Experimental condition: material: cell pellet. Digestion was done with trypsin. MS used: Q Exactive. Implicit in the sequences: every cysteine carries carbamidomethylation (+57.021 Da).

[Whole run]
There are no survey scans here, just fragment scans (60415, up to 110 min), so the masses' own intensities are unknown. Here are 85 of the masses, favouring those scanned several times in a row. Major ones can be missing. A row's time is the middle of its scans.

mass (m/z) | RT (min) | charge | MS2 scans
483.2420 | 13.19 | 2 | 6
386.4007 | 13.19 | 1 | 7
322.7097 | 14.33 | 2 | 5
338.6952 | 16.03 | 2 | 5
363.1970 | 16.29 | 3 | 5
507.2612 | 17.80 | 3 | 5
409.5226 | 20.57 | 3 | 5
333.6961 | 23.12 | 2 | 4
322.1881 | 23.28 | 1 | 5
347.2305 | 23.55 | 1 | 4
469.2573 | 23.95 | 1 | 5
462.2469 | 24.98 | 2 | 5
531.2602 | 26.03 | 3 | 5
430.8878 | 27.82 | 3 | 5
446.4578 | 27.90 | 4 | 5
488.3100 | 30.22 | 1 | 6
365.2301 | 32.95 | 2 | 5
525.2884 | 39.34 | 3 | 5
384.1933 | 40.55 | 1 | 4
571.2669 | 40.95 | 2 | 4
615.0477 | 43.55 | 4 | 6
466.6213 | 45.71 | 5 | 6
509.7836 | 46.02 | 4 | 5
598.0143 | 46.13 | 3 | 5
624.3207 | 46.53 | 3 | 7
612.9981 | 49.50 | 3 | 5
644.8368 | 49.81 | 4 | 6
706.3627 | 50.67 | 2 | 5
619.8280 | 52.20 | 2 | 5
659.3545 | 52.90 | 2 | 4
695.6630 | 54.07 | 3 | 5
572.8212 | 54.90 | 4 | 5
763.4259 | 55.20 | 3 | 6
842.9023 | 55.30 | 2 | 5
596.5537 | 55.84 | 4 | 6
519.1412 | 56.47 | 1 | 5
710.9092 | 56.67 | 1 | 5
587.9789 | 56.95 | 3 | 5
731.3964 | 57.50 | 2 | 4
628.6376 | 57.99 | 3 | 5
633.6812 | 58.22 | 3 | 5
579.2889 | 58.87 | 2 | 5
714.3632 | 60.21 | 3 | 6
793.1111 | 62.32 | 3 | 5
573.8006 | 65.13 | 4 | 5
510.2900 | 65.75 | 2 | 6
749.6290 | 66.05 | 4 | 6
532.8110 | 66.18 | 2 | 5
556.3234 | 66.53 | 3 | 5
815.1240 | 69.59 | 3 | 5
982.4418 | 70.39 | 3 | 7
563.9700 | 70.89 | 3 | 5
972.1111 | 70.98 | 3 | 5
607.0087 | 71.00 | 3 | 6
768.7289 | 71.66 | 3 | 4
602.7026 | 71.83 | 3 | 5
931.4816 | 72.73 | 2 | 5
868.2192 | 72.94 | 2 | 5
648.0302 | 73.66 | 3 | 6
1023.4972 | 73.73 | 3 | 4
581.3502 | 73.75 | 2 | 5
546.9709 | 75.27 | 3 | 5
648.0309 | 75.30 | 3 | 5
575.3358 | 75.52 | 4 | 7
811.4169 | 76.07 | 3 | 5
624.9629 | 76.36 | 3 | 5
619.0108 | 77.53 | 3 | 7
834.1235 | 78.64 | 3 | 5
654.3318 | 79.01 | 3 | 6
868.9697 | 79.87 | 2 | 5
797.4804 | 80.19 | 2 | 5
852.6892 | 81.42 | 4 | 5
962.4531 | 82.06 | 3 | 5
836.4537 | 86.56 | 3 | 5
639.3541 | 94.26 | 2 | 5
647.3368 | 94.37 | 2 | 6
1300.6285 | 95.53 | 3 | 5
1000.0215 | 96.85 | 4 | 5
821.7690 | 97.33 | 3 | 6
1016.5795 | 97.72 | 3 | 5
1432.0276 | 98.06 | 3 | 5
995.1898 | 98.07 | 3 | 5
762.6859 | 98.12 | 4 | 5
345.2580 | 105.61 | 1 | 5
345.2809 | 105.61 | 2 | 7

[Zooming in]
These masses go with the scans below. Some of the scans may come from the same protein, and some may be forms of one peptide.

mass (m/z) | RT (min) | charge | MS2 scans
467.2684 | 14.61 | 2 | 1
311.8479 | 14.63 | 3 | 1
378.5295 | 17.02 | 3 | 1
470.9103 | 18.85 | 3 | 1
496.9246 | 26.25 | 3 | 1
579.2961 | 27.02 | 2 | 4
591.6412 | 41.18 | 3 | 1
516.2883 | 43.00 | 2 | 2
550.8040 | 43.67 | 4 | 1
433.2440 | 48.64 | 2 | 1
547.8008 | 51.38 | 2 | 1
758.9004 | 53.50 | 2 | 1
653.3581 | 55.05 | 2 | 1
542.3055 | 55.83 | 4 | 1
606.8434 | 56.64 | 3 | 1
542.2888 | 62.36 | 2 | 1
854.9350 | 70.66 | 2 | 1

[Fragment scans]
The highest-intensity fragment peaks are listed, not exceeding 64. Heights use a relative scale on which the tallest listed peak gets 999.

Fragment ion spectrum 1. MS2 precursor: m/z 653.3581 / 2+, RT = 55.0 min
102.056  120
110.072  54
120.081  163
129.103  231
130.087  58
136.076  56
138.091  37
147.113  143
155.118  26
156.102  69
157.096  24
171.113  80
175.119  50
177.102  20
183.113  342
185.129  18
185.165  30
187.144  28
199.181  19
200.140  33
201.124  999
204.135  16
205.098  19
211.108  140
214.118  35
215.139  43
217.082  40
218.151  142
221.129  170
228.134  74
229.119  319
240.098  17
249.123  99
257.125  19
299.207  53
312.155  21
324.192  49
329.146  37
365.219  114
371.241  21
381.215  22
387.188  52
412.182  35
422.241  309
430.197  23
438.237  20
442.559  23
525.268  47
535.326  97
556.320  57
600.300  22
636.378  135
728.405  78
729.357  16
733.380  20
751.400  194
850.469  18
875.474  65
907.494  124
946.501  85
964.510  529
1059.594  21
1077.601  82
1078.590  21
Leading candidate: EVIGGVDTLGFAK
Match probability: 0.99
From: Uncharacterized protein (FUT82_08670, A0AAE6ITW4, Treponema phagedenis)
Marked peaks:
102.056  120 a1
110.072  54 unknown
120.081  163 Imm-F
129.103  231 y1-H2O
130.087  58 y1-NH3
136.076  56 unknown
138.091  37 unknown
147.113  143 y1
155.118  26 unknown
156.102  69 unknown
157.096  24 internal-GV
171.113  80 internal-IG
175.119  50 unknown
177.102  20 internal-GF-CO
183.113  342 unknown
185.129  18 unknown
185.165  30 unknown
187.144  28 internal-TL-CO
199.181  19 unknown
200.140  33 y2-H2O
201.124  999 a2
204.135  16 unknown
205.098  19 internal-GF
211.108  140 b2-H2O
214.118  35 internal-GGV
215.139  43 internal-TL
217.082  40 internal-DT
218.151  142 y2
221.129  170 unknown
228.134  74 internal-IGG
229.119  319 b2
240.098  17 unknown
249.123  99 unknown
257.125  19 unknown
299.207  53 unknown
312.155  21 unknown
324.192  49 b3-H2O
329.146  37 internal-GGVD
365.219  114 y3
371.241  21 unknown
381.215  22 b4-H2O
387.188  52 internal-DTLG
412.182  35 unknown
422.241  309 y4
430.197  23 unknown
438.237  20 b5-H2O
442.559  23 unknown
525.268  47 unknown
535.326  97 y5
556.320  57 unknown
600.300  22 unknown
636.378  135 y6
728.405  78 unknown
729.357  16 unknown
733.380  20 unknown
751.400  194 y7
850.469  18 y8
875.474  65 unknown
907.494  124 y9
946.501  85 y10-H2O
964.510  529 y10
1059.594  21 y11-H2O
1077.601  82 y11
1078.590  21 unknown

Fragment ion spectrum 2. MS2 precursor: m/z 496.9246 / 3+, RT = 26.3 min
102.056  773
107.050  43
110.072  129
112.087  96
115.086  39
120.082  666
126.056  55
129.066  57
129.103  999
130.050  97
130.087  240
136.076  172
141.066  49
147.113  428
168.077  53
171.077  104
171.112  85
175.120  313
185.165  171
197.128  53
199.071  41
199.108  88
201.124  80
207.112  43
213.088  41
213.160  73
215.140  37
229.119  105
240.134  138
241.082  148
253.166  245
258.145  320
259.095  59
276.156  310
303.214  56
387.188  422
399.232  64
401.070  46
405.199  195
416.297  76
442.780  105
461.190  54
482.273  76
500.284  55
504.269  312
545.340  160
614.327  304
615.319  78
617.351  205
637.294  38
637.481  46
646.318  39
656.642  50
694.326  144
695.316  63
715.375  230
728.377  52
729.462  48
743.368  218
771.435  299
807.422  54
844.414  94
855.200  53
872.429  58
Leading candidate: LRETNEELVEEK
Match probability: 0.99
From: Cyclic nucleotide-binding domain protein (FUT82_06200, A0A0B7GQQ2, Treponema phagedenis)
Marked peaks:
102.056  773 Imm-E
107.050  43 unknown
110.072  129 unknown
112.087  96 Imm-R-NH3
115.086  39 unknown
120.082  666 unknown
126.056  55 unknown
129.066  57 unknown
129.103  999 y1-H2O
130.050  97 unknown
130.087  240 y1-NH3
136.076  172 unknown
141.066  49 unknown
147.113  428 y1
168.077  53 unknown
171.077  104 unknown
171.112  85 unknown
175.120  313 unknown
185.165  171 unknown
197.128  53 unknown
199.071  41 unknown
199.108  88 unknown
201.124  80 unknown
207.112  43 unknown
213.088  41 unknown
213.160  73 unknown
215.140  37 unknown
229.119  105 unknown
240.134  138 unknown
241.082  148 unknown
253.166  245 b2-NH3
258.145  320 y2-H2O
259.095  59 unknown
276.156  310 y2
303.214  56 unknown
387.188  422 y3-H2O
399.232  64 b3
401.070  46 unknown
405.199  195 y3
416.297  76 unknown
442.780  105 unknown
461.190  54 unknown
482.273  76 b4-H2O
500.284  55 b4
504.269  312 y4
545.340  160 unknown
614.327  304 b5
615.319  78 unknown
617.351  205 y5
637.294  38 unknown
637.481  46 unknown
646.318  39 unknown
656.642  50 unknown
694.326  144 unknown
695.316  63 unknown
715.375  230 a6
728.377  52 y6-H2O
729.462  48 unknown
743.368  218 b6
771.435  299 unknown
807.422  54 unknown
844.414  94 unknown
855.200  53 unknown
872.429  58 unknown

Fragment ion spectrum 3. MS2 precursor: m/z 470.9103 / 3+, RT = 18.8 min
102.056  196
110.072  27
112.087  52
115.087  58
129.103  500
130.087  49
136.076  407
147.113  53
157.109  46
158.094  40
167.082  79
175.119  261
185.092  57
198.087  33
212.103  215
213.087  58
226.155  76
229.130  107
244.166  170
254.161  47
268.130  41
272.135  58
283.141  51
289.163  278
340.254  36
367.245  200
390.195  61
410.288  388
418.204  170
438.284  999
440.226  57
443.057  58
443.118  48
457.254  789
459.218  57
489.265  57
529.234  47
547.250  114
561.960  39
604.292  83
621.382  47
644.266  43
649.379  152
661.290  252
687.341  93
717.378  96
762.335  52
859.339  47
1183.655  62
Leading candidate: RPLAPNTNEENR
Match probability: 0.99
From: OmpA family protein (FUT82_03865, A0AAE6IS73, Treponema phagedenis)
Marked peaks:
102.056  196 Imm-E
110.072  27 unknown
112.087  52 Imm-R-NH3
115.087  58 unknown
129.103  500 unknown
130.087  49 unknown
136.076  407 unknown
147.113  53 unknown
157.109  46 y1-H2O
158.094  40 y1-NH3
167.082  79 unknown
175.119  261 y1
185.092  57 unknown
198.087  33 unknown
212.103  215 unknown
213.087  58 unknown
226.155  76 unknown
229.130  107 unknown
244.166  170 unknown
254.161  47 b2
268.130  41 unknown
272.135  58 y2-NH3
283.141  51 internal-APN
289.163  278 y2
340.254  36 unknown
367.245  200 b3
390.195  61 unknown
410.288  388 a4
418.204  170 y3
438.284  999 b4
440.226  57 unknown
443.057  58 unknown
443.118  48 unknown
457.254  789 unknown
459.218  57 unknown
489.265  57 unknown
529.234  47 y4-H2O
547.250  114 y4
561.960  39 unknown
604.292  83 unknown
621.382  47 a6
644.266  43 y5-NH3
649.379  152 b6
661.290  252 y5
687.341  93 unknown
717.378  96 unknown
762.335  52 y6
859.339  47 unknown
1183.655  62 unknown

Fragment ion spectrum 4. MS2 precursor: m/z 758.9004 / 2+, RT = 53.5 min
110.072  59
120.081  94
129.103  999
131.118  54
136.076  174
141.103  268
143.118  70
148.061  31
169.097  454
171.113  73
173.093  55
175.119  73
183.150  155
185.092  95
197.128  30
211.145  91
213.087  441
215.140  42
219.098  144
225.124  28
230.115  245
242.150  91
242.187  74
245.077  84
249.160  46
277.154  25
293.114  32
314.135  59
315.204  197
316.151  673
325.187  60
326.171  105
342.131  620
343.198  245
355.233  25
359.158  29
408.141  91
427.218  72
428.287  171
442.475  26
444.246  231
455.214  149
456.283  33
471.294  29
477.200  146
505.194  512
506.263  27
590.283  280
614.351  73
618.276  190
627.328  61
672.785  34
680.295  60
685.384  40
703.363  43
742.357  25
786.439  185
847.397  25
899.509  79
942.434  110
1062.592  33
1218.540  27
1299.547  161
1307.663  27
Leading candidate: LPDEYITAGLKPAE
Match probability: 0.99
From: Acyl-CoA thioester hydrolase, YbgC/YbaW family (FUT82_00995, A0A0B7H1H2, Treponema phagedenis)
Marked peaks:
110.072  59 unknown
120.081  94 unknown
129.103  999 unknown
131.118  54 unknown
136.076  174 Imm-Y
141.103  268 unknown
143.118  70 unknown
148.061  31 y1
169.097  454 unknown
171.113  73 unknown
173.093  55 unknown
175.119  73 unknown
183.150  155 a2
185.092  95 unknown
197.128  30 unknown
211.145  91 b2
213.087  441 unknown
215.140  42 unknown
219.098  144 y2
225.124  28 unknown
230.115  245 internal-TAG
242.150  91 internal-AGL
242.187  74 unknown
245.077  84 unknown
249.160  46 unknown
277.154  25 unknown
293.114  32 unknown
314.135  59 unknown
315.204  197 unknown
316.151  673 y3
325.187  60 unknown
326.171  105 b3
342.131  620 internal-PDE
343.198  245 y7++
355.233  25 unknown
359.158  29 unknown
408.141  91 internal-DEY
427.218  72 y4-NH3
428.287  171 unknown
442.475  26 unknown
444.246  231 y4
455.214  149 b4
456.283  33 unknown
471.294  29 unknown
477.200  146 unknown
505.194  512 internal-PDEY
506.263  27 unknown
590.283  280 a5
614.351  73 y6
618.276  190 b5
627.328  61 unknown
672.785  34 unknown
680.295  60 unknown
685.384  40 y7
703.363  43 unknown
742.357  25 unknown
786.439  185 y8
847.397  25 unknown
899.509  79 unknown
942.434  110 unknown
1062.592  33 y10
1218.540  27 unknown
1299.547  161 unknown
1307.663  27 unknown
Another precursor seems to contribute: VAEFEAEDAAYFR [z=2] - b2 171.113, y1 175.119, y5 627.328, y6 742.357, y8 942.434, y10 1218.540

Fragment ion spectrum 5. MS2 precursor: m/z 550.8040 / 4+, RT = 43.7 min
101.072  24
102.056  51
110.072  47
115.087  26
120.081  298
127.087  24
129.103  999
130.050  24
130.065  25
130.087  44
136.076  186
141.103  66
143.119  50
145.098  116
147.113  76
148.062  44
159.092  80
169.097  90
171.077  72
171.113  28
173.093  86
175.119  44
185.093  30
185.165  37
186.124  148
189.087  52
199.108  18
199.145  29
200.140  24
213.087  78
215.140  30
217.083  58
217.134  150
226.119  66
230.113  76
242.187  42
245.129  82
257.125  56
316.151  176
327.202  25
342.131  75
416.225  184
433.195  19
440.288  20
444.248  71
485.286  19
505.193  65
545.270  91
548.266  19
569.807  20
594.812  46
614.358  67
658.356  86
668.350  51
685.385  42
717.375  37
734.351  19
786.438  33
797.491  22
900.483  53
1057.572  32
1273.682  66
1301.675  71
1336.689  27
Compared with scan 4, the neutral mass is about 683.40 Da heavier. Shared peaks include that scan's y1, y3, y4, y6, y7 and y8. Shifted by that mass: scan 4's b5 to 1301.675 (b12 here).
Leading candidate: ATGKPTKLPDEYITAGLKPAE
Match probability: 0.99
From: Acyl-CoA thioester hydrolase, YbgC/YbaW family (FUT82_00995, A0A0B7H1H2, Treponema phagedenis)
Marked peaks:
101.072  24 unknown
102.056  51 Imm-E
110.072  47 unknown
115.087  26 unknown
120.081  298 unknown
127.087  24 unknown
129.103  999 unknown
130.050  24 y1-H2O
130.065  25 unknown
130.087  44 unknown
136.076  186 Imm-Y
141.103  66 unknown
143.119  50 unknown
145.098  116 a2
147.113  76 unknown
148.062  44 y1
159.092  80 unknown
169.097  90 unknown
171.077  72 unknown
171.113  28 unknown
173.093  86 b2
175.119  44 unknown
185.093  30 unknown
185.165  37 unknown
186.124  148 unknown
189.087  52 unknown
199.108  18 unknown
199.145  29 unknown
200.140  24 unknown
213.087  78 unknown
215.140  30 unknown
217.083  58 unknown
217.134  150 unknown
226.119  66 unknown
230.113  76 b3
242.187  42 unknown
245.129  82 unknown
257.125  56 unknown
316.151  176 y3
327.202  25 internal-KPT
342.131  75 internal-PDE
416.225  184 unknown
433.195  19 unknown
440.288  20 internal-PTKL
444.248  71 y4
485.286  19 unknown
505.193  65 internal-PDEY
545.270  91 unknown
548.266  19 unknown
569.807  20 b11++
594.812  46 unknown
614.358  67 y6
658.356  86 unknown
668.350  51 y7-NH3
685.385  42 y7
717.375  37 unknown
734.351  19 unknown
786.438  33 y8
797.491  22 b8
900.483  53 unknown
1057.572  32 unknown
1273.682  66 a12
1301.675  71 b12
1336.689  27 unknown

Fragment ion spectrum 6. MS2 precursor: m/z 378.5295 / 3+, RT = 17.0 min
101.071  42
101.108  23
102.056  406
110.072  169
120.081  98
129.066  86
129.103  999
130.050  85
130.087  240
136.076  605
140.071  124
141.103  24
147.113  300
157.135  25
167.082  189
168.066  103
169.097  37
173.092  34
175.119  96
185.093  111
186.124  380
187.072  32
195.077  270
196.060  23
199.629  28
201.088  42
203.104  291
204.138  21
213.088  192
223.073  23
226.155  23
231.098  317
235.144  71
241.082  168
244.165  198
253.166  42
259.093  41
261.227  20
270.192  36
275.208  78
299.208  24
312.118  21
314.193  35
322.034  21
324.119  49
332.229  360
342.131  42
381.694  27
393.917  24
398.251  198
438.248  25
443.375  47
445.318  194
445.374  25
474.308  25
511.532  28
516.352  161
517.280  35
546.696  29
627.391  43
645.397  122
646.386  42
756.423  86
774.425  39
Leading candidate: EETEEALGKK
Match probability: 0.99
From: Uncharacterized protein (FUT82_08670, A0AAE6ITW4, Treponema phagedenis)
Marked peaks:
101.071  42 unknown
101.108  23 Imm-K
102.056  406 a1
110.072  169 unknown
120.081  98 unknown
129.066  86 unknown
129.103  999 y1-H2O
130.050  85 unknown
130.087  240 y1-NH3
136.076  605 unknown
140.071  124 unknown
141.103  24 unknown
147.113  300 y1
157.135  25 unknown
167.082  189 unknown
168.066  103 unknown
169.097  37 unknown
173.092  34 unknown
175.119  96 unknown
185.093  111 unknown
186.124  380 unknown
187.072  32 unknown
195.077  270 unknown
196.060  23 unknown
199.629  28 unknown
201.088  42 unknown
203.104  291 unknown
204.138  21 unknown
213.088  192 unknown
223.073  23 unknown
226.155  23 unknown
231.098  317 a2
235.144  71 unknown
241.082  168 b2-H2O
244.165  198 unknown
253.166  42 unknown
259.093  41 b2
261.227  20 unknown
270.192  36 unknown
275.208  78 y2
299.208  24 internal-LGK
312.118  21 unknown
314.193  35 y6-H2O++
322.034  21 unknown
324.119  49 unknown
332.229  360 y3
342.131  42 b3-H2O
381.694  27 unknown
393.917  24 unknown
398.251  198 unknown
438.248  25 y8++
443.375  47 unknown
445.318  194 y4
445.374  25 unknown
474.308  25 unknown
511.532  28 unknown
516.352  161 y5
517.280  35 unknown
546.696  29 unknown
627.391  43 y6-H2O
645.397  122 y6
646.386  42 unknown
756.423  86 y7-H2O
774.425  39 y7

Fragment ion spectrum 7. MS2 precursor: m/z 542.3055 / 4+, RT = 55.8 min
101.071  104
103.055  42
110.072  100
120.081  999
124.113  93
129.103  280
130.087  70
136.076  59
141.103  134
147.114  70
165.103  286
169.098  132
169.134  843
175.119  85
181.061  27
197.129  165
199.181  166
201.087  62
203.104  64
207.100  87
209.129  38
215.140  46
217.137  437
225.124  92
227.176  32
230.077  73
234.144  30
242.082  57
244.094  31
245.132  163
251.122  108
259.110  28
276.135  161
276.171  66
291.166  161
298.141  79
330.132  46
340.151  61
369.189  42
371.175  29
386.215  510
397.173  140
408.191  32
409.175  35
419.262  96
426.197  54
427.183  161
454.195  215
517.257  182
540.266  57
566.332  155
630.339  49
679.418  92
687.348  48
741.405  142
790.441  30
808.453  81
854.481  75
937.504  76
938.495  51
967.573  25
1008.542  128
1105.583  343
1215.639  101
Leading candidate: LLQDFPDKELLISGHTALR
Match probability: 0.90
From: OmpA family protein (FUT82_03865, A0AAE6IS73, Treponema phagedenis)
Marked peaks:
101.071  104 Imm-Q
103.055  42 unknown
110.072  100 Imm-H
120.081  999 Imm-F
124.113  93 unknown
129.103  280 unknown
130.087  70 unknown
136.076  59 unknown
141.103  134 unknown
147.114  70 unknown
165.103  286 unknown
169.098  132 unknown
169.134  843 unknown
175.119  85 y1
181.061  27 unknown
197.129  165 unknown
199.181  166 a2
201.087  62 unknown
203.104  64 unknown
207.100  87 unknown
209.129  38 unknown
215.140  46 unknown
217.137  437 unknown
225.124  92 unknown
227.176  32 b2
230.077  73 unknown
234.144  30 unknown
242.082  57 unknown
244.094  31 unknown
245.132  163 unknown
251.122  108 unknown
259.110  28 unknown
276.135  161 unknown
276.171  66 unknown
291.166  161 unknown
298.141  79 unknown
330.132  46 unknown
340.151  61 unknown
369.189  42 unknown
371.175  29 unknown
386.215  510 unknown
397.173  140 unknown
408.191  32 unknown
409.175  35 unknown
419.262  96 unknown
426.197  54 unknown
427.183  161 unknown
454.195  215 unknown
517.257  182 unknown
540.266  57 unknown
566.332  155 unknown
630.339  49 unknown
679.418  92 unknown
687.348  48 unknown
741.405  142 y7
790.441  30 unknown
808.453  81 unknown
854.481  75 y8
937.504  76 unknown
938.495  51 unknown
967.573  25 y9
1008.542  128 unknown
1105.583  343 unknown
1215.639  101 unknown
Another precursor seems to contribute: LMFQPAEEIFKGSK [z=3] - y1 147.114, y2 234.144, b2 245.132, y3 291.166, y4 419.262, y5 566.332, y6 679.418, y8 937.504, y9 1008.542

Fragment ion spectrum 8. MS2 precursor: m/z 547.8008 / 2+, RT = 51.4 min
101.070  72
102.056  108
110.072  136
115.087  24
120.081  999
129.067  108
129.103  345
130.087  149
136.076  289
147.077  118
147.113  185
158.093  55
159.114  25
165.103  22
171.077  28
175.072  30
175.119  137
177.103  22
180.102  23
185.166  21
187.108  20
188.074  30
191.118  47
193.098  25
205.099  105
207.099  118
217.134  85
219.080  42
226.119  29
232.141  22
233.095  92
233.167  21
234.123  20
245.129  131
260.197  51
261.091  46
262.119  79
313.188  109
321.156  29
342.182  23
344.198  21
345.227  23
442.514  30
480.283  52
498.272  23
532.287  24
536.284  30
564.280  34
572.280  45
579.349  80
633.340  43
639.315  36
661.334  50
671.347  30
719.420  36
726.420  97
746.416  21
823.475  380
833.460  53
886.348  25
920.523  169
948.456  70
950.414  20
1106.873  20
Leading candidate: SSPPFVGYLK
Match probability: 0.99
From: Uncharacterized protein (FUT82_08670, A0AAE6ITW4, Treponema phagedenis)
Marked peaks:
101.070  72 unknown
102.056  108 unknown
110.072  136 unknown
115.087  24 unknown
120.081  999 Imm-F
129.067  108 unknown
129.103  345 y1-H2O
130.087  149 y1-NH3
136.076  289 Imm-Y
147.077  118 a2
147.113  185 y1
158.093  55 unknown
159.114  25 unknown
165.103  22 unknown
171.077  28 unknown
175.072  30 b2
175.119  137 unknown
177.103  22 unknown
180.102  23 unknown
185.166  21 unknown
187.108  20 unknown
188.074  30 unknown
191.118  47 unknown
193.098  25 unknown
205.099  105 unknown
207.099  118 unknown
217.134  85 internal-PF-CO
219.080  42 unknown
226.119  29 unknown
232.141  22 unknown
233.095  92 unknown
233.167  21 unknown
234.123  20 unknown
245.129  131 internal-PF
260.197  51 y2
261.091  46 unknown
262.119  79 unknown
313.188  109 unknown
321.156  29 unknown
342.182  23 internal-PPF
344.198  21 internal-PFV
345.227  23 unknown
442.514  30 unknown
480.283  52 y4
498.272  23 internal-PPFVG
532.287  24 unknown
536.284  30 unknown
564.280  34 internal-PFVGY
572.280  45 unknown
579.349  80 y5
633.340  43 unknown
639.315  36 unknown
661.334  50 internal-PPFVGY
671.347  30 unknown
719.420  36 unknown
726.420  97 y6
746.416  21 unknown
823.475  380 y7
833.460  53 unknown
886.348  25 unknown
920.523  169 y8
948.456  70 unknown
950.414  20 unknown
1106.873  20 unknown

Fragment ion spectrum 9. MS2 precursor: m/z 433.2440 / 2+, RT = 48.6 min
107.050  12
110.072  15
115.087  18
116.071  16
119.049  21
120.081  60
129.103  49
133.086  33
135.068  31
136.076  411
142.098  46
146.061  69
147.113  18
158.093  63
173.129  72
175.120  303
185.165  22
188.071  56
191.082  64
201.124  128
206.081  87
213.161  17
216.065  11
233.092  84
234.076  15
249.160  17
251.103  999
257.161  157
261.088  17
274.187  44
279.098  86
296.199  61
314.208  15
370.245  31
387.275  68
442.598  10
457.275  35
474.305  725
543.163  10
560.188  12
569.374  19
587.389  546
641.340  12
Leading candidate: DYISLVR
Match probability: 0.99
From: Uncharacterized protein (FUT82_08670, A0AAE6ITW4, Treponema phagedenis)
Marked peaks:
107.050  12 unknown
110.072  15 unknown
115.087  18 unknown
116.071  16 unknown
119.049  21 unknown
120.081  60 unknown
129.103  49 unknown
133.086  33 unknown
135.068  31 unknown
136.076  411 Imm-Y
142.098  46 unknown
146.061  69 unknown
147.113  18 unknown
158.093  63 y1-NH3
173.129  72 internal-IS-CO
175.120  303 y1
185.165  22 internal-LV-CO
188.071  56 unknown
191.082  64 unknown
201.124  128 internal-IS
206.081  87 unknown
213.161  17 internal-LV
216.065  11 unknown
233.092  84 unknown
234.076  15 unknown
249.160  17 unknown
251.103  999 a2
257.161  157 y2-NH3
261.088  17 b2-H2O
274.187  44 y2
279.098  86 b2
296.199  61 internal-ISL-H2O
314.208  15 internal-ISL
370.245  31 y3-NH3
387.275  68 y3
442.598  10 unknown
457.275  35 y4-NH3
474.305  725 y4
543.163  10 unknown
560.188  12 unknown
569.374  19 y5-H2O
587.389  546 y5
641.340  12 unknown

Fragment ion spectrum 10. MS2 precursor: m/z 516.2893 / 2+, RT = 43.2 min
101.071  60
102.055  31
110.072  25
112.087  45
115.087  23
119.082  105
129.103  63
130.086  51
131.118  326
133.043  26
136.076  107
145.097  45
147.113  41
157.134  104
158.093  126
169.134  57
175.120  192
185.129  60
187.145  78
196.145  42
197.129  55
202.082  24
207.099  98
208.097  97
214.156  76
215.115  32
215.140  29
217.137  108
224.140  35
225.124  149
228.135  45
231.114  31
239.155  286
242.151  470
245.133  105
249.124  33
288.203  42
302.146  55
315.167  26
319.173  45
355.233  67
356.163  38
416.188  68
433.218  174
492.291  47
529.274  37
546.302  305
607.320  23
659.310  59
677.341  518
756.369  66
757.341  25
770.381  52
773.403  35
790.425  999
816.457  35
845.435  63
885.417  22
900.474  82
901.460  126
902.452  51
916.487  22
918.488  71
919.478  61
Leading candidate: IQLMLNSGR
Match probability: 0.99
From: OmpA family protein (FUT82_03865, A0AAE6IS73, Treponema phagedenis)
Marked peaks:
101.071  60 Imm-Q
102.055  31 unknown
110.072  25 unknown
112.087  45 Imm-R-NH3
115.087  23 unknown
119.082  105 unknown
129.103  63 unknown
130.086  51 unknown
131.118  326 unknown
133.043  26 unknown
136.076  107 unknown
145.097  45 unknown
147.113  41 unknown
157.134  104 unknown
158.093  126 y1-NH3
169.134  57 unknown
175.120  192 y1
185.129  60 unknown
187.145  78 unknown
196.145  42 unknown
197.129  55 unknown
202.082  24 internal-NS
207.099  98 unknown
208.097  97 unknown
214.156  76 a2
215.115  32 y2-NH3
215.140  29 unknown
217.137  108 internal-LM-CO
224.140  35 b2-H2O
225.124  149 b2-NH3
228.135  45 internal-LN
231.114  31 unknown
239.155  286 unknown
242.151  470 b2
245.133  105 internal-LM
249.124  33 unknown
288.203  42 unknown
302.146  55 y3-NH3
315.167  26 internal-LNS
319.173  45 y3
355.233  67 b3
356.163  38 unknown
416.188  68 y4-NH3
433.218  174 y4
492.291  47 unknown
529.274  37 y5-NH3
546.302  305 y5
607.320  23 unknown
659.310  59 unknown
677.341  518 y6
756.369  66 unknown
757.341  25 unknown
770.381  52 unknown
773.403  35 y7-NH3
790.425  999 y7
816.457  35 unknown
845.435  63 unknown
885.417  22 unknown
900.474  82 y8-H2O
901.460  126 y8-NH3
902.452  51 unknown
916.487  22 unknown
918.488  71 y8
919.478  61 unknown

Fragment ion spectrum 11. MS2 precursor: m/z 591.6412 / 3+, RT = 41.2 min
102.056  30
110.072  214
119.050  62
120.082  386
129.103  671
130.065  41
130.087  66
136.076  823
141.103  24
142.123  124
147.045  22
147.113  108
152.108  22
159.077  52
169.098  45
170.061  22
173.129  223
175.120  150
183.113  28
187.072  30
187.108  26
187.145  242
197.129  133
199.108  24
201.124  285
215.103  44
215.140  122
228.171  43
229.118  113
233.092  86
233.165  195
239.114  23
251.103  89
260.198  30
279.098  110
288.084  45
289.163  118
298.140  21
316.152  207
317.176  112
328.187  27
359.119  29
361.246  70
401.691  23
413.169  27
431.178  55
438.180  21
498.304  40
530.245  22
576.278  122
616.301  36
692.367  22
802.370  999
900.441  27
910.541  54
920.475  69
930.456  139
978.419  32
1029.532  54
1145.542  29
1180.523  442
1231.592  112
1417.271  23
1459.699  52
Leading candidate: ITVDISDVKPESAENR
Match probability: 0.99
From: OmpA family protein (FUT82_03865, A0AAE6IS73, Treponema phagedenis)
Marked peaks:
102.056  30 Imm-E
110.072  214 unknown
119.050  62 unknown
120.082  386 unknown
129.103  671 unknown
130.065  41 unknown
130.087  66 unknown
136.076  823 unknown
141.103  24 unknown
142.123  124 unknown
147.045  22 unknown
147.113  108 unknown
152.108  22 unknown
159.077  52 unknown
169.098  45 unknown
170.061  22 unknown
173.129  223 unknown
175.120  150 y1
183.113  28 unknown
187.072  30 unknown
187.108  26 unknown
187.145  242 a2
197.129  133 b2-H2O
199.108  24 unknown
201.124  285 unknown
215.103  44 unknown
215.140  122 b2
228.171  43 unknown
229.118  113 unknown
233.092  86 unknown
233.165  195 unknown
239.114  23 unknown
251.103  89 unknown
260.198  30 unknown
279.098  110 unknown
288.084  45 unknown
289.163  118 y2
298.140  21 internal-TVD-H2O
316.152  207 internal-TVD
317.176  112 unknown
328.187  27 internal-VDI
359.119  29 unknown
361.246  70 unknown
401.691  23 y7++
413.169  27 unknown
431.178  55 internal-DISD
438.180  21 unknown
498.304  40 unknown
530.245  22 unknown
576.278  122 y5
616.301  36 y11++
692.367  22 unknown
802.370  999 y7
900.441  27 unknown
910.541  54 unknown
920.475  69 unknown
930.456  139 y8
978.419  32 unknown
1029.532  54 y9
1145.542  29 unknown
1180.523  442 unknown
1231.592  112 y11
1417.271  23 unknown
1459.699  52 y13

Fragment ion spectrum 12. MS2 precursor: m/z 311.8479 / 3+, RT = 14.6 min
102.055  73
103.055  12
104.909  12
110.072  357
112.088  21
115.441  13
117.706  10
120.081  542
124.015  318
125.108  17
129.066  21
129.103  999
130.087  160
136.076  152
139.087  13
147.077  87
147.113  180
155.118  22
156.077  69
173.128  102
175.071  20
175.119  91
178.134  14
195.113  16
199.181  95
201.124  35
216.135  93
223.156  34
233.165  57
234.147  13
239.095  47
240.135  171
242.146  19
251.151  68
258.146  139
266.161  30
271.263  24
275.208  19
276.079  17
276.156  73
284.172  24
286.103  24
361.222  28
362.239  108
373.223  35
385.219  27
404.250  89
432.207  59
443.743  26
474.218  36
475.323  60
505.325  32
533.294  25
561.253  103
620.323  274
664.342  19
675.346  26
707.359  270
Leading candidate: LLSSEKEK
Match probability: 0.98
From: OmpA family protein (FUT82_03865, A0AAE6IS73, Treponema phagedenis)
Marked peaks:
102.055  73 Imm-E
103.055  12 unknown
104.909  12 unknown
110.072  357 unknown
112.088  21 unknown
115.441  13 unknown
117.706  10 unknown
120.081  542 unknown
124.015  318 unknown
125.108  17 unknown
129.066  21 unknown
129.103  999 y1-H2O
130.087  160 y1-NH3
136.076  152 unknown
139.087  13 unknown
147.077  87 unknown
147.113  180 y1
155.118  22 unknown
156.077  69 unknown
173.128  102 unknown
175.071  20 unknown
175.119  91 unknown
178.134  14 unknown
195.113  16 unknown
199.181  95 a2
201.124  35 unknown
216.135  93 unknown
223.156  34 unknown
233.165  57 unknown
234.147  13 unknown
239.095  47 unknown
240.135  171 unknown
242.146  19 unknown
251.151  68 unknown
258.146  139 y2-H2O
266.161  30 unknown
271.263  24 unknown
275.208  19 unknown
276.079  17 unknown
276.156  73 y2
284.172  24 unknown
286.103  24 unknown
361.222  28 unknown
362.239  108 unknown
373.223  35 unknown
385.219  27 unknown
404.250  89 y3
432.207  59 internal-SSEK
443.743  26 unknown
474.218  36 internal-SEKE
475.323  60 unknown
505.325  32 unknown
533.294  25 y4
561.253  103 unknown
620.323  274 y5
664.342  19 unknown
675.346  26 unknown
707.359  270 y6

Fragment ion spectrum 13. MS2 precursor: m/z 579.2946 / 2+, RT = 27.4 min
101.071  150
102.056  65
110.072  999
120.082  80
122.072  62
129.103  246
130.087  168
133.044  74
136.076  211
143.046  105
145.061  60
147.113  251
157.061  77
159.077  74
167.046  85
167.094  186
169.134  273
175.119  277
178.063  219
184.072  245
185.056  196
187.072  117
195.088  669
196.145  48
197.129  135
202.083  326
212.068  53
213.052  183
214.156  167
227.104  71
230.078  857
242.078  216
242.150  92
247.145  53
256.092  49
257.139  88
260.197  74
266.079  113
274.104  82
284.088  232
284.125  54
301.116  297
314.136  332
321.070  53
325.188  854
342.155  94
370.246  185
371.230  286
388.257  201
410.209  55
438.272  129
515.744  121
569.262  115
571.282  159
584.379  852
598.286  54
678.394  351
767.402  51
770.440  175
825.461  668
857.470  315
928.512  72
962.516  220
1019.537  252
Leading candidate: NDASGEPVQIK
Match probability: 0.99
From: Uncharacterized protein (FUT82_08670, A0AAE6ITW4, Treponema phagedenis)
Marked peaks:
101.071  150 Imm-Q
102.056  65 Imm-E
110.072  999 unknown
120.082  80 unknown
122.072  62 unknown
129.103  246 y1-H2O
130.087  168 y1-NH3
133.044  74 unknown
136.076  211 unknown
143.046  105 unknown
145.061  60 unknown
147.113  251 y1
157.061  77 unknown
159.077  74 unknown
167.046  85 unknown
167.094  186 unknown
169.134  273 unknown
175.119  277 unknown
178.063  219 unknown
184.072  245 unknown
185.056  196 unknown
187.072  117 unknown
195.088  669 unknown
196.145  48 unknown
197.129  135 unknown
202.083  326 a2
212.068  53 b2-H2O
213.052  183 b2-NH3
214.156  167 unknown
227.104  71 unknown
230.078  857 b2
242.078  216 unknown
242.150  92 unknown
247.145  53 unknown
256.092  49 internal-DAS-H2O
257.139  88 unknown
260.197  74 y2
266.079  113 unknown
274.104  82 internal-DAS
284.088  232 b3-NH3
284.125  54 internal-GEP
301.116  297 b3
314.136  332 unknown
321.070  53 unknown
325.188  854 internal-PVQ
342.155  94 unknown
370.246  185 y3-H2O
371.230  286 y3-NH3
388.257  201 y3
410.209  55 unknown
438.272  129 internal-PVQI
515.744  121 unknown
569.262  115 unknown
571.282  159 unknown
584.379  852 y5
598.286  54 unknown
678.394  351 unknown
767.402  51 unknown
770.440  175 y7
825.461  668 unknown
857.470  315 y8
928.512  72 y9
962.516  220 unknown
1019.537  252 unknown

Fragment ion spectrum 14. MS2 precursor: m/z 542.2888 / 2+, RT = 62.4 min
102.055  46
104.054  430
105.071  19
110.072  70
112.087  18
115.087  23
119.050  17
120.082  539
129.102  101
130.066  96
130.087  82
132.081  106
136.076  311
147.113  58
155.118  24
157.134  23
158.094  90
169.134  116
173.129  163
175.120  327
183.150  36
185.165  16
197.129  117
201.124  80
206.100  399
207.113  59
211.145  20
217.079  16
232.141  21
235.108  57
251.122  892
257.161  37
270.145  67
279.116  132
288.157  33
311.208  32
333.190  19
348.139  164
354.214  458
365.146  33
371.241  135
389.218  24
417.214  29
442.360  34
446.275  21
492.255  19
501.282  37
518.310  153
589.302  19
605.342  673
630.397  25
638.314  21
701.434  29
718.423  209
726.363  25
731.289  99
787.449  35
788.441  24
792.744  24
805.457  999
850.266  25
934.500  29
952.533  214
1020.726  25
Leading candidate: MFSISFPVR
Match probability: 0.99
From: Acyl-CoA thioester hydrolase, YbgC/YbaW family (FUT82_00995, A0A0B7H1H2, Treponema phagedenis)
Marked peaks:
102.055  46 unknown
104.054  430 Imm-M
105.071  19 unknown
110.072  70 unknown
112.087  18 Imm-R-NH3
115.087  23 unknown
119.050  17 unknown
120.082  539 Imm-F
129.102  101 unknown
130.066  96 unknown
130.087  82 unknown
132.081  106 unknown
136.076  311 unknown
147.113  58 unknown
155.118  24 unknown
157.134  23 unknown
158.094  90 y1-NH3
169.134  116 internal-PV-CO
173.129  163 internal-SI-CO
175.120  327 y1
183.150  36 unknown
185.165  16 unknown
197.129  117 internal-PV
201.124  80 internal-SI
206.100  399 unknown
207.113  59 internal-FS-CO
211.145  20 unknown
217.079  16 unknown
232.141  21 unknown
235.108  57 internal-FS
251.122  892 a2
257.161  37 y2-NH3
270.145  67 internal-SIS-H2O
279.116  132 b2
288.157  33 internal-SIS
311.208  32 unknown
333.190  19 unknown
348.139  164 b3-H2O
354.214  458 y3-NH3
365.146  33 unknown
371.241  135 y3
389.218  24 unknown
417.214  29 unknown
442.360  34 unknown
446.275  21 unknown
492.255  19 unknown
501.282  37 y4-NH3
518.310  153 y4
589.302  19 unknown
605.342  673 y5
630.397  25 unknown
638.314  21 unknown
701.434  29 unknown
718.423  209 y6
726.363  25 unknown
731.289  99 unknown
787.449  35 y7-H2O
788.441  24 y7-NH3
792.744  24 unknown
805.457  999 y7
850.266  25 unknown
934.500  29 unknown
952.533  214 y8
1020.726  25 unknown

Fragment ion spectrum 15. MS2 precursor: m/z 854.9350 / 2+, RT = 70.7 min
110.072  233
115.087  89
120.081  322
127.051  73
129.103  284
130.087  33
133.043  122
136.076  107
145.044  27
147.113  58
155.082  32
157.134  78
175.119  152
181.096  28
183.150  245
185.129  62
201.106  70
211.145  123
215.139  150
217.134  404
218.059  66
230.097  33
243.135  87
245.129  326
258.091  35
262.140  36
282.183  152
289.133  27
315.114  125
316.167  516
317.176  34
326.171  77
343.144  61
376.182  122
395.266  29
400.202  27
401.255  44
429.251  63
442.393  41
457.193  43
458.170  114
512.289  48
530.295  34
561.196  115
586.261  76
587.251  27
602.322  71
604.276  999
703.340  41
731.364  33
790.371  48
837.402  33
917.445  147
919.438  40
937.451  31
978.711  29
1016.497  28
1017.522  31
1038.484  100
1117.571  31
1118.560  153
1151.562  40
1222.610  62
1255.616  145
Leading candidate: IEPFALTFSVPMNDK
Match probability: 0.99
From: Uncharacterized protein (FUT82_08670, A0AAE6ITW4, Treponema phagedenis)
Marked peaks:
110.072  233 unknown
115.087  89 unknown
120.081  322 Imm-F
127.051  73 unknown
129.103  284 y1-H2O
130.087  33 y1-NH3
133.043  122 unknown
136.076  107 unknown
145.044  27 unknown
147.113  58 y1
155.082  32 unknown
157.134  78 unknown
175.119  152 unknown
181.096  28 unknown
183.150  245 unknown
185.129  62 unknown
201.106  70 unknown
211.145  123 unknown
215.139  150 a2
217.134  404 unknown
218.059  66 unknown
230.097  33 unknown
243.135  87 b2
245.129  326 unknown
258.091  35 unknown
262.140  36 y2
282.183  152 unknown
289.133  27 unknown
315.114  125 unknown
316.167  516 internal-PFA
317.176  34 unknown
326.171  77 unknown
343.144  61 internal-PMN
376.182  122 y3
395.266  29 unknown
400.202  27 unknown
401.255  44 unknown
429.251  63 internal-PFAL
442.393  41 unknown
457.193  43 unknown
458.170  114 internal-PMND
512.289  48 unknown
530.295  34 internal-PFALT
561.196  115 unknown
586.261  76 y5-H2O
587.251  27 y5-NH3
602.322  71 unknown
604.276  999 y5
703.340  41 y6
731.364  33 unknown
790.371  48 y7
837.402  33 unknown
917.445  147 unknown
919.438  40 y8-H2O
937.451  31 y8
978.711  29 unknown
1016.497  28 unknown
1017.522  31 unknown
1038.484  100 y9
1117.571  31 unknown
1118.560  153 unknown
1151.562  40 y10
1222.610  62 y11
1255.616  145 unknown

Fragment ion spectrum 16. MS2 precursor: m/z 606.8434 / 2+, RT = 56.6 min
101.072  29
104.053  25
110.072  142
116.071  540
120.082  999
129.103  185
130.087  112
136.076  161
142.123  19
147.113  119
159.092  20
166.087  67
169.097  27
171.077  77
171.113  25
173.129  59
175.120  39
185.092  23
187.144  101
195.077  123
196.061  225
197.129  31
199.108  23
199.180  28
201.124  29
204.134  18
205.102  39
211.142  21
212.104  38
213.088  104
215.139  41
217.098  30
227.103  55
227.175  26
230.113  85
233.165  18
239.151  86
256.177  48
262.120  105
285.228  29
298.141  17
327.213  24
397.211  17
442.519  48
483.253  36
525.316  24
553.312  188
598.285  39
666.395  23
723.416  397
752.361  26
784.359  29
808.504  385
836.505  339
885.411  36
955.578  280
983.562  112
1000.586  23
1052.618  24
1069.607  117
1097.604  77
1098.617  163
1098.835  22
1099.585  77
Leading candidate: VRAPEIGLFNP
Match probability: 0.99
From: Uncharacterized protein (FUT82_08670, A0AAE6ITW4, Treponema phagedenis)
Marked peaks:
101.072  29 unknown
104.053  25 unknown
110.072  142 unknown
116.071  540 y1
120.082  999 Imm-F
129.103  185 unknown
130.087  112 unknown
136.076  161 unknown
142.123  19 unknown
147.113  119 unknown
159.092  20 unknown
166.087  67 unknown
169.097  27 internal-AP
171.077  77 unknown
171.113  25 internal-IG
173.129  59 unknown
175.120  39 unknown
185.092  23 unknown
187.144  101 unknown
195.077  123 unknown
196.061  225 unknown
197.129  31 unknown
199.108  23 internal-PE-CO
199.180  28 unknown
201.124  29 unknown
204.134  18 unknown
205.102  39 unknown
211.142  21 unknown
212.104  38 y2-H2O
213.088  104 y2-NH3
215.139  41 unknown
217.098  30 unknown
227.103  55 internal-PE
227.175  26 unknown
230.113  85 y2
233.165  18 unknown
239.151  86 b2-NH3
256.177  48 b2
262.120  105 internal-FN
285.228  29 unknown
298.141  17 internal-APE
327.213  24 b3
397.211  17 internal-PEIG
442.519  48 unknown
483.253  36 unknown
525.316  24 a5
553.312  188 b5
598.285  39 unknown
666.395  23 b6
723.416  397 b7
752.361  26 unknown
784.359  29 unknown
808.504  385 a8
836.505  339 b8
885.411  36 unknown
955.578  280 a9
983.562  112 b9
1000.586  23 unknown
1052.618  24 unknown
1069.607  117 unknown
1097.604  77 b10
1098.617  163 unknown
1098.835  22 unknown
1099.585  77 unknown

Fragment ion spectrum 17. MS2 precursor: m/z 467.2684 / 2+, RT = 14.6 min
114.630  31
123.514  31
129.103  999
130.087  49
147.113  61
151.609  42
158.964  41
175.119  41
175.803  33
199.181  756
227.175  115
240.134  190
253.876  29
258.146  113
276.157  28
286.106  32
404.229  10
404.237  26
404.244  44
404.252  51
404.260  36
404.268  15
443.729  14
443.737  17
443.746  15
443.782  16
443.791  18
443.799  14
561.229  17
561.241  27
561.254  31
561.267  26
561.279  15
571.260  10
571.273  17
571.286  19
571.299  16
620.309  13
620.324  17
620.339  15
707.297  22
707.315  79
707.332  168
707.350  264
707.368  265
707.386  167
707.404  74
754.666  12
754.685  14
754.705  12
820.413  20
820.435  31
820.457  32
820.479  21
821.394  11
The same neutral mass as scan 12, in a different charge state and at about the same time. The peaks in common include that scan's y1, y2, y3, y5 and y6.
Leading candidate: LLSSEKEK
Match probability: 0.90
From: OmpA family protein (FUT82_03865, A0AAE6IS73, Treponema phagedenis)
Marked peaks:
114.630  31 unknown
123.514  31 unknown
129.103  999 y1-H2O
130.087  49 y1-NH3
147.113  61 y1
151.609  42 unknown
158.964  41 unknown
175.119  41 unknown
175.803  33 unknown
199.181  756 a2
227.175  115 b2
240.134  190 unknown
253.876  29 unknown
258.146  113 y2-H2O
276.157  28 y2
286.106  32 unknown
404.229  10 unknown
404.237  26 unknown
404.244  44 unknown
404.252  51 y3
404.260  36 unknown
404.268  15 unknown
443.729  14 unknown
443.737  17 unknown
443.746  15 unknown
443.782  16 unknown
443.791  18 unknown
443.799  14 unknown
561.229  17 unknown
561.241  27 unknown
561.254  31 unknown
561.267  26 unknown
561.279  15 unknown
571.260  10 unknown
571.273  17 unknown
571.286  19 unknown
571.299  16 unknown
620.309  13 unknown
620.324  17 y5
620.339  15 unknown
707.297  22 unknown
707.315  79 unknown
707.332  168 unknown
707.350  264 y6
707.368  265 unknown
707.386  167 unknown
707.404  74 unknown
754.666  12 unknown
754.685  14 unknown
754.705  12 unknown
820.413  20 unknown
820.435  31 y7
820.457  32 unknown
820.479  21 unknown
821.394  11 unknown

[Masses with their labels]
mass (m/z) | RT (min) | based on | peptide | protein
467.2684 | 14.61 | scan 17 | LLSSEKEK | OmpA family protein (A0AAE6IS73)
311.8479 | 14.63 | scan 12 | LLSSEKEK | OmpA family protein (A0AAE6IS73)
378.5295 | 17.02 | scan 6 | EETEEALGKK | Uncharacterized protein (A0AAE6ITW4)
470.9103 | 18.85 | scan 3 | RPLAPNTNEENR | OmpA family protein (A0AAE6IS73)
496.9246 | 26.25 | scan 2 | LRETNEELVEEK | Cyclic nucleotide-binding domain protein (A0A0B7GQQ2)
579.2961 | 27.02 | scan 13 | NDASGEPVQIK | Uncharacterized protein (A0AAE6ITW4)
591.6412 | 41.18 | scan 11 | ITVDISDVKPESAENR | OmpA family protein (A0AAE6IS73)
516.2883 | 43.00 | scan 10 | IQLMLNSGR | OmpA family protein (A0AAE6IS73)
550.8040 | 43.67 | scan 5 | ATGKPTKLPDEYITAGLKPAE | Acyl-CoA thioester hydrolase, YbgC/YbaW family (A0A0B7H1H2)
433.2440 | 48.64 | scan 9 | DYISLVR | Uncharacterized protein (A0AAE6ITW4)
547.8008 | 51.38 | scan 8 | SSPPFVGYLK | Uncharacterized protein (A0AAE6ITW4)
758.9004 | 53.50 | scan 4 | LPDEYITAGLKPAE | Acyl-CoA thioester hydrolase, YbgC/YbaW family (A0A0B7H1H2)
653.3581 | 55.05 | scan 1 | EVIGGVDTLGFAK | Uncharacterized protein (A0AAE6ITW4)
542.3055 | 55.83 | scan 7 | LLQDFPDKELLISGHTALR | OmpA family protein (A0AAE6IS73)
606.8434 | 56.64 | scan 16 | VRAPEIGLFNP | Uncharacterized protein (A0AAE6ITW4)
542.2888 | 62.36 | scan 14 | MFSISFPVR | Acyl-CoA thioester hydrolase, YbgC/YbaW family (A0A0B7H1H2)
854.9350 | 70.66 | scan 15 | IEPFALTFSVPMNDK | Uncharacterized protein (A0AAE6ITW4)

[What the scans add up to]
- Scans 1, 6, 8, 9, 13, 15 and 16: 7 peptides of Uncharacterized protein (FUT82_08670, A0AAE6ITW4, Treponema phagedenis). These scans cover residues 21-30, 136-146, 279-291, 366-390 and 470-487 of its 487 residues.
- Scans 3, 7, 10, 11, 12 and 17: 5 peptides of OmpA family protein (FUT82_03865, A0AAE6IS73, Treponema phagedenis). These scans cover residues 62-77, 243-251, 315-322, 329-347 and 388-399 of its 412 residues.
- Scans 4, 5 and 14: 3 peptides of Acyl-CoA thioester hydrolase, YbgC/YbaW family (FUT82_00995, A0A0B7H1H2, Treponema phagedenis). These scans cover residues 1-9 and 113-133 of its 133 residues.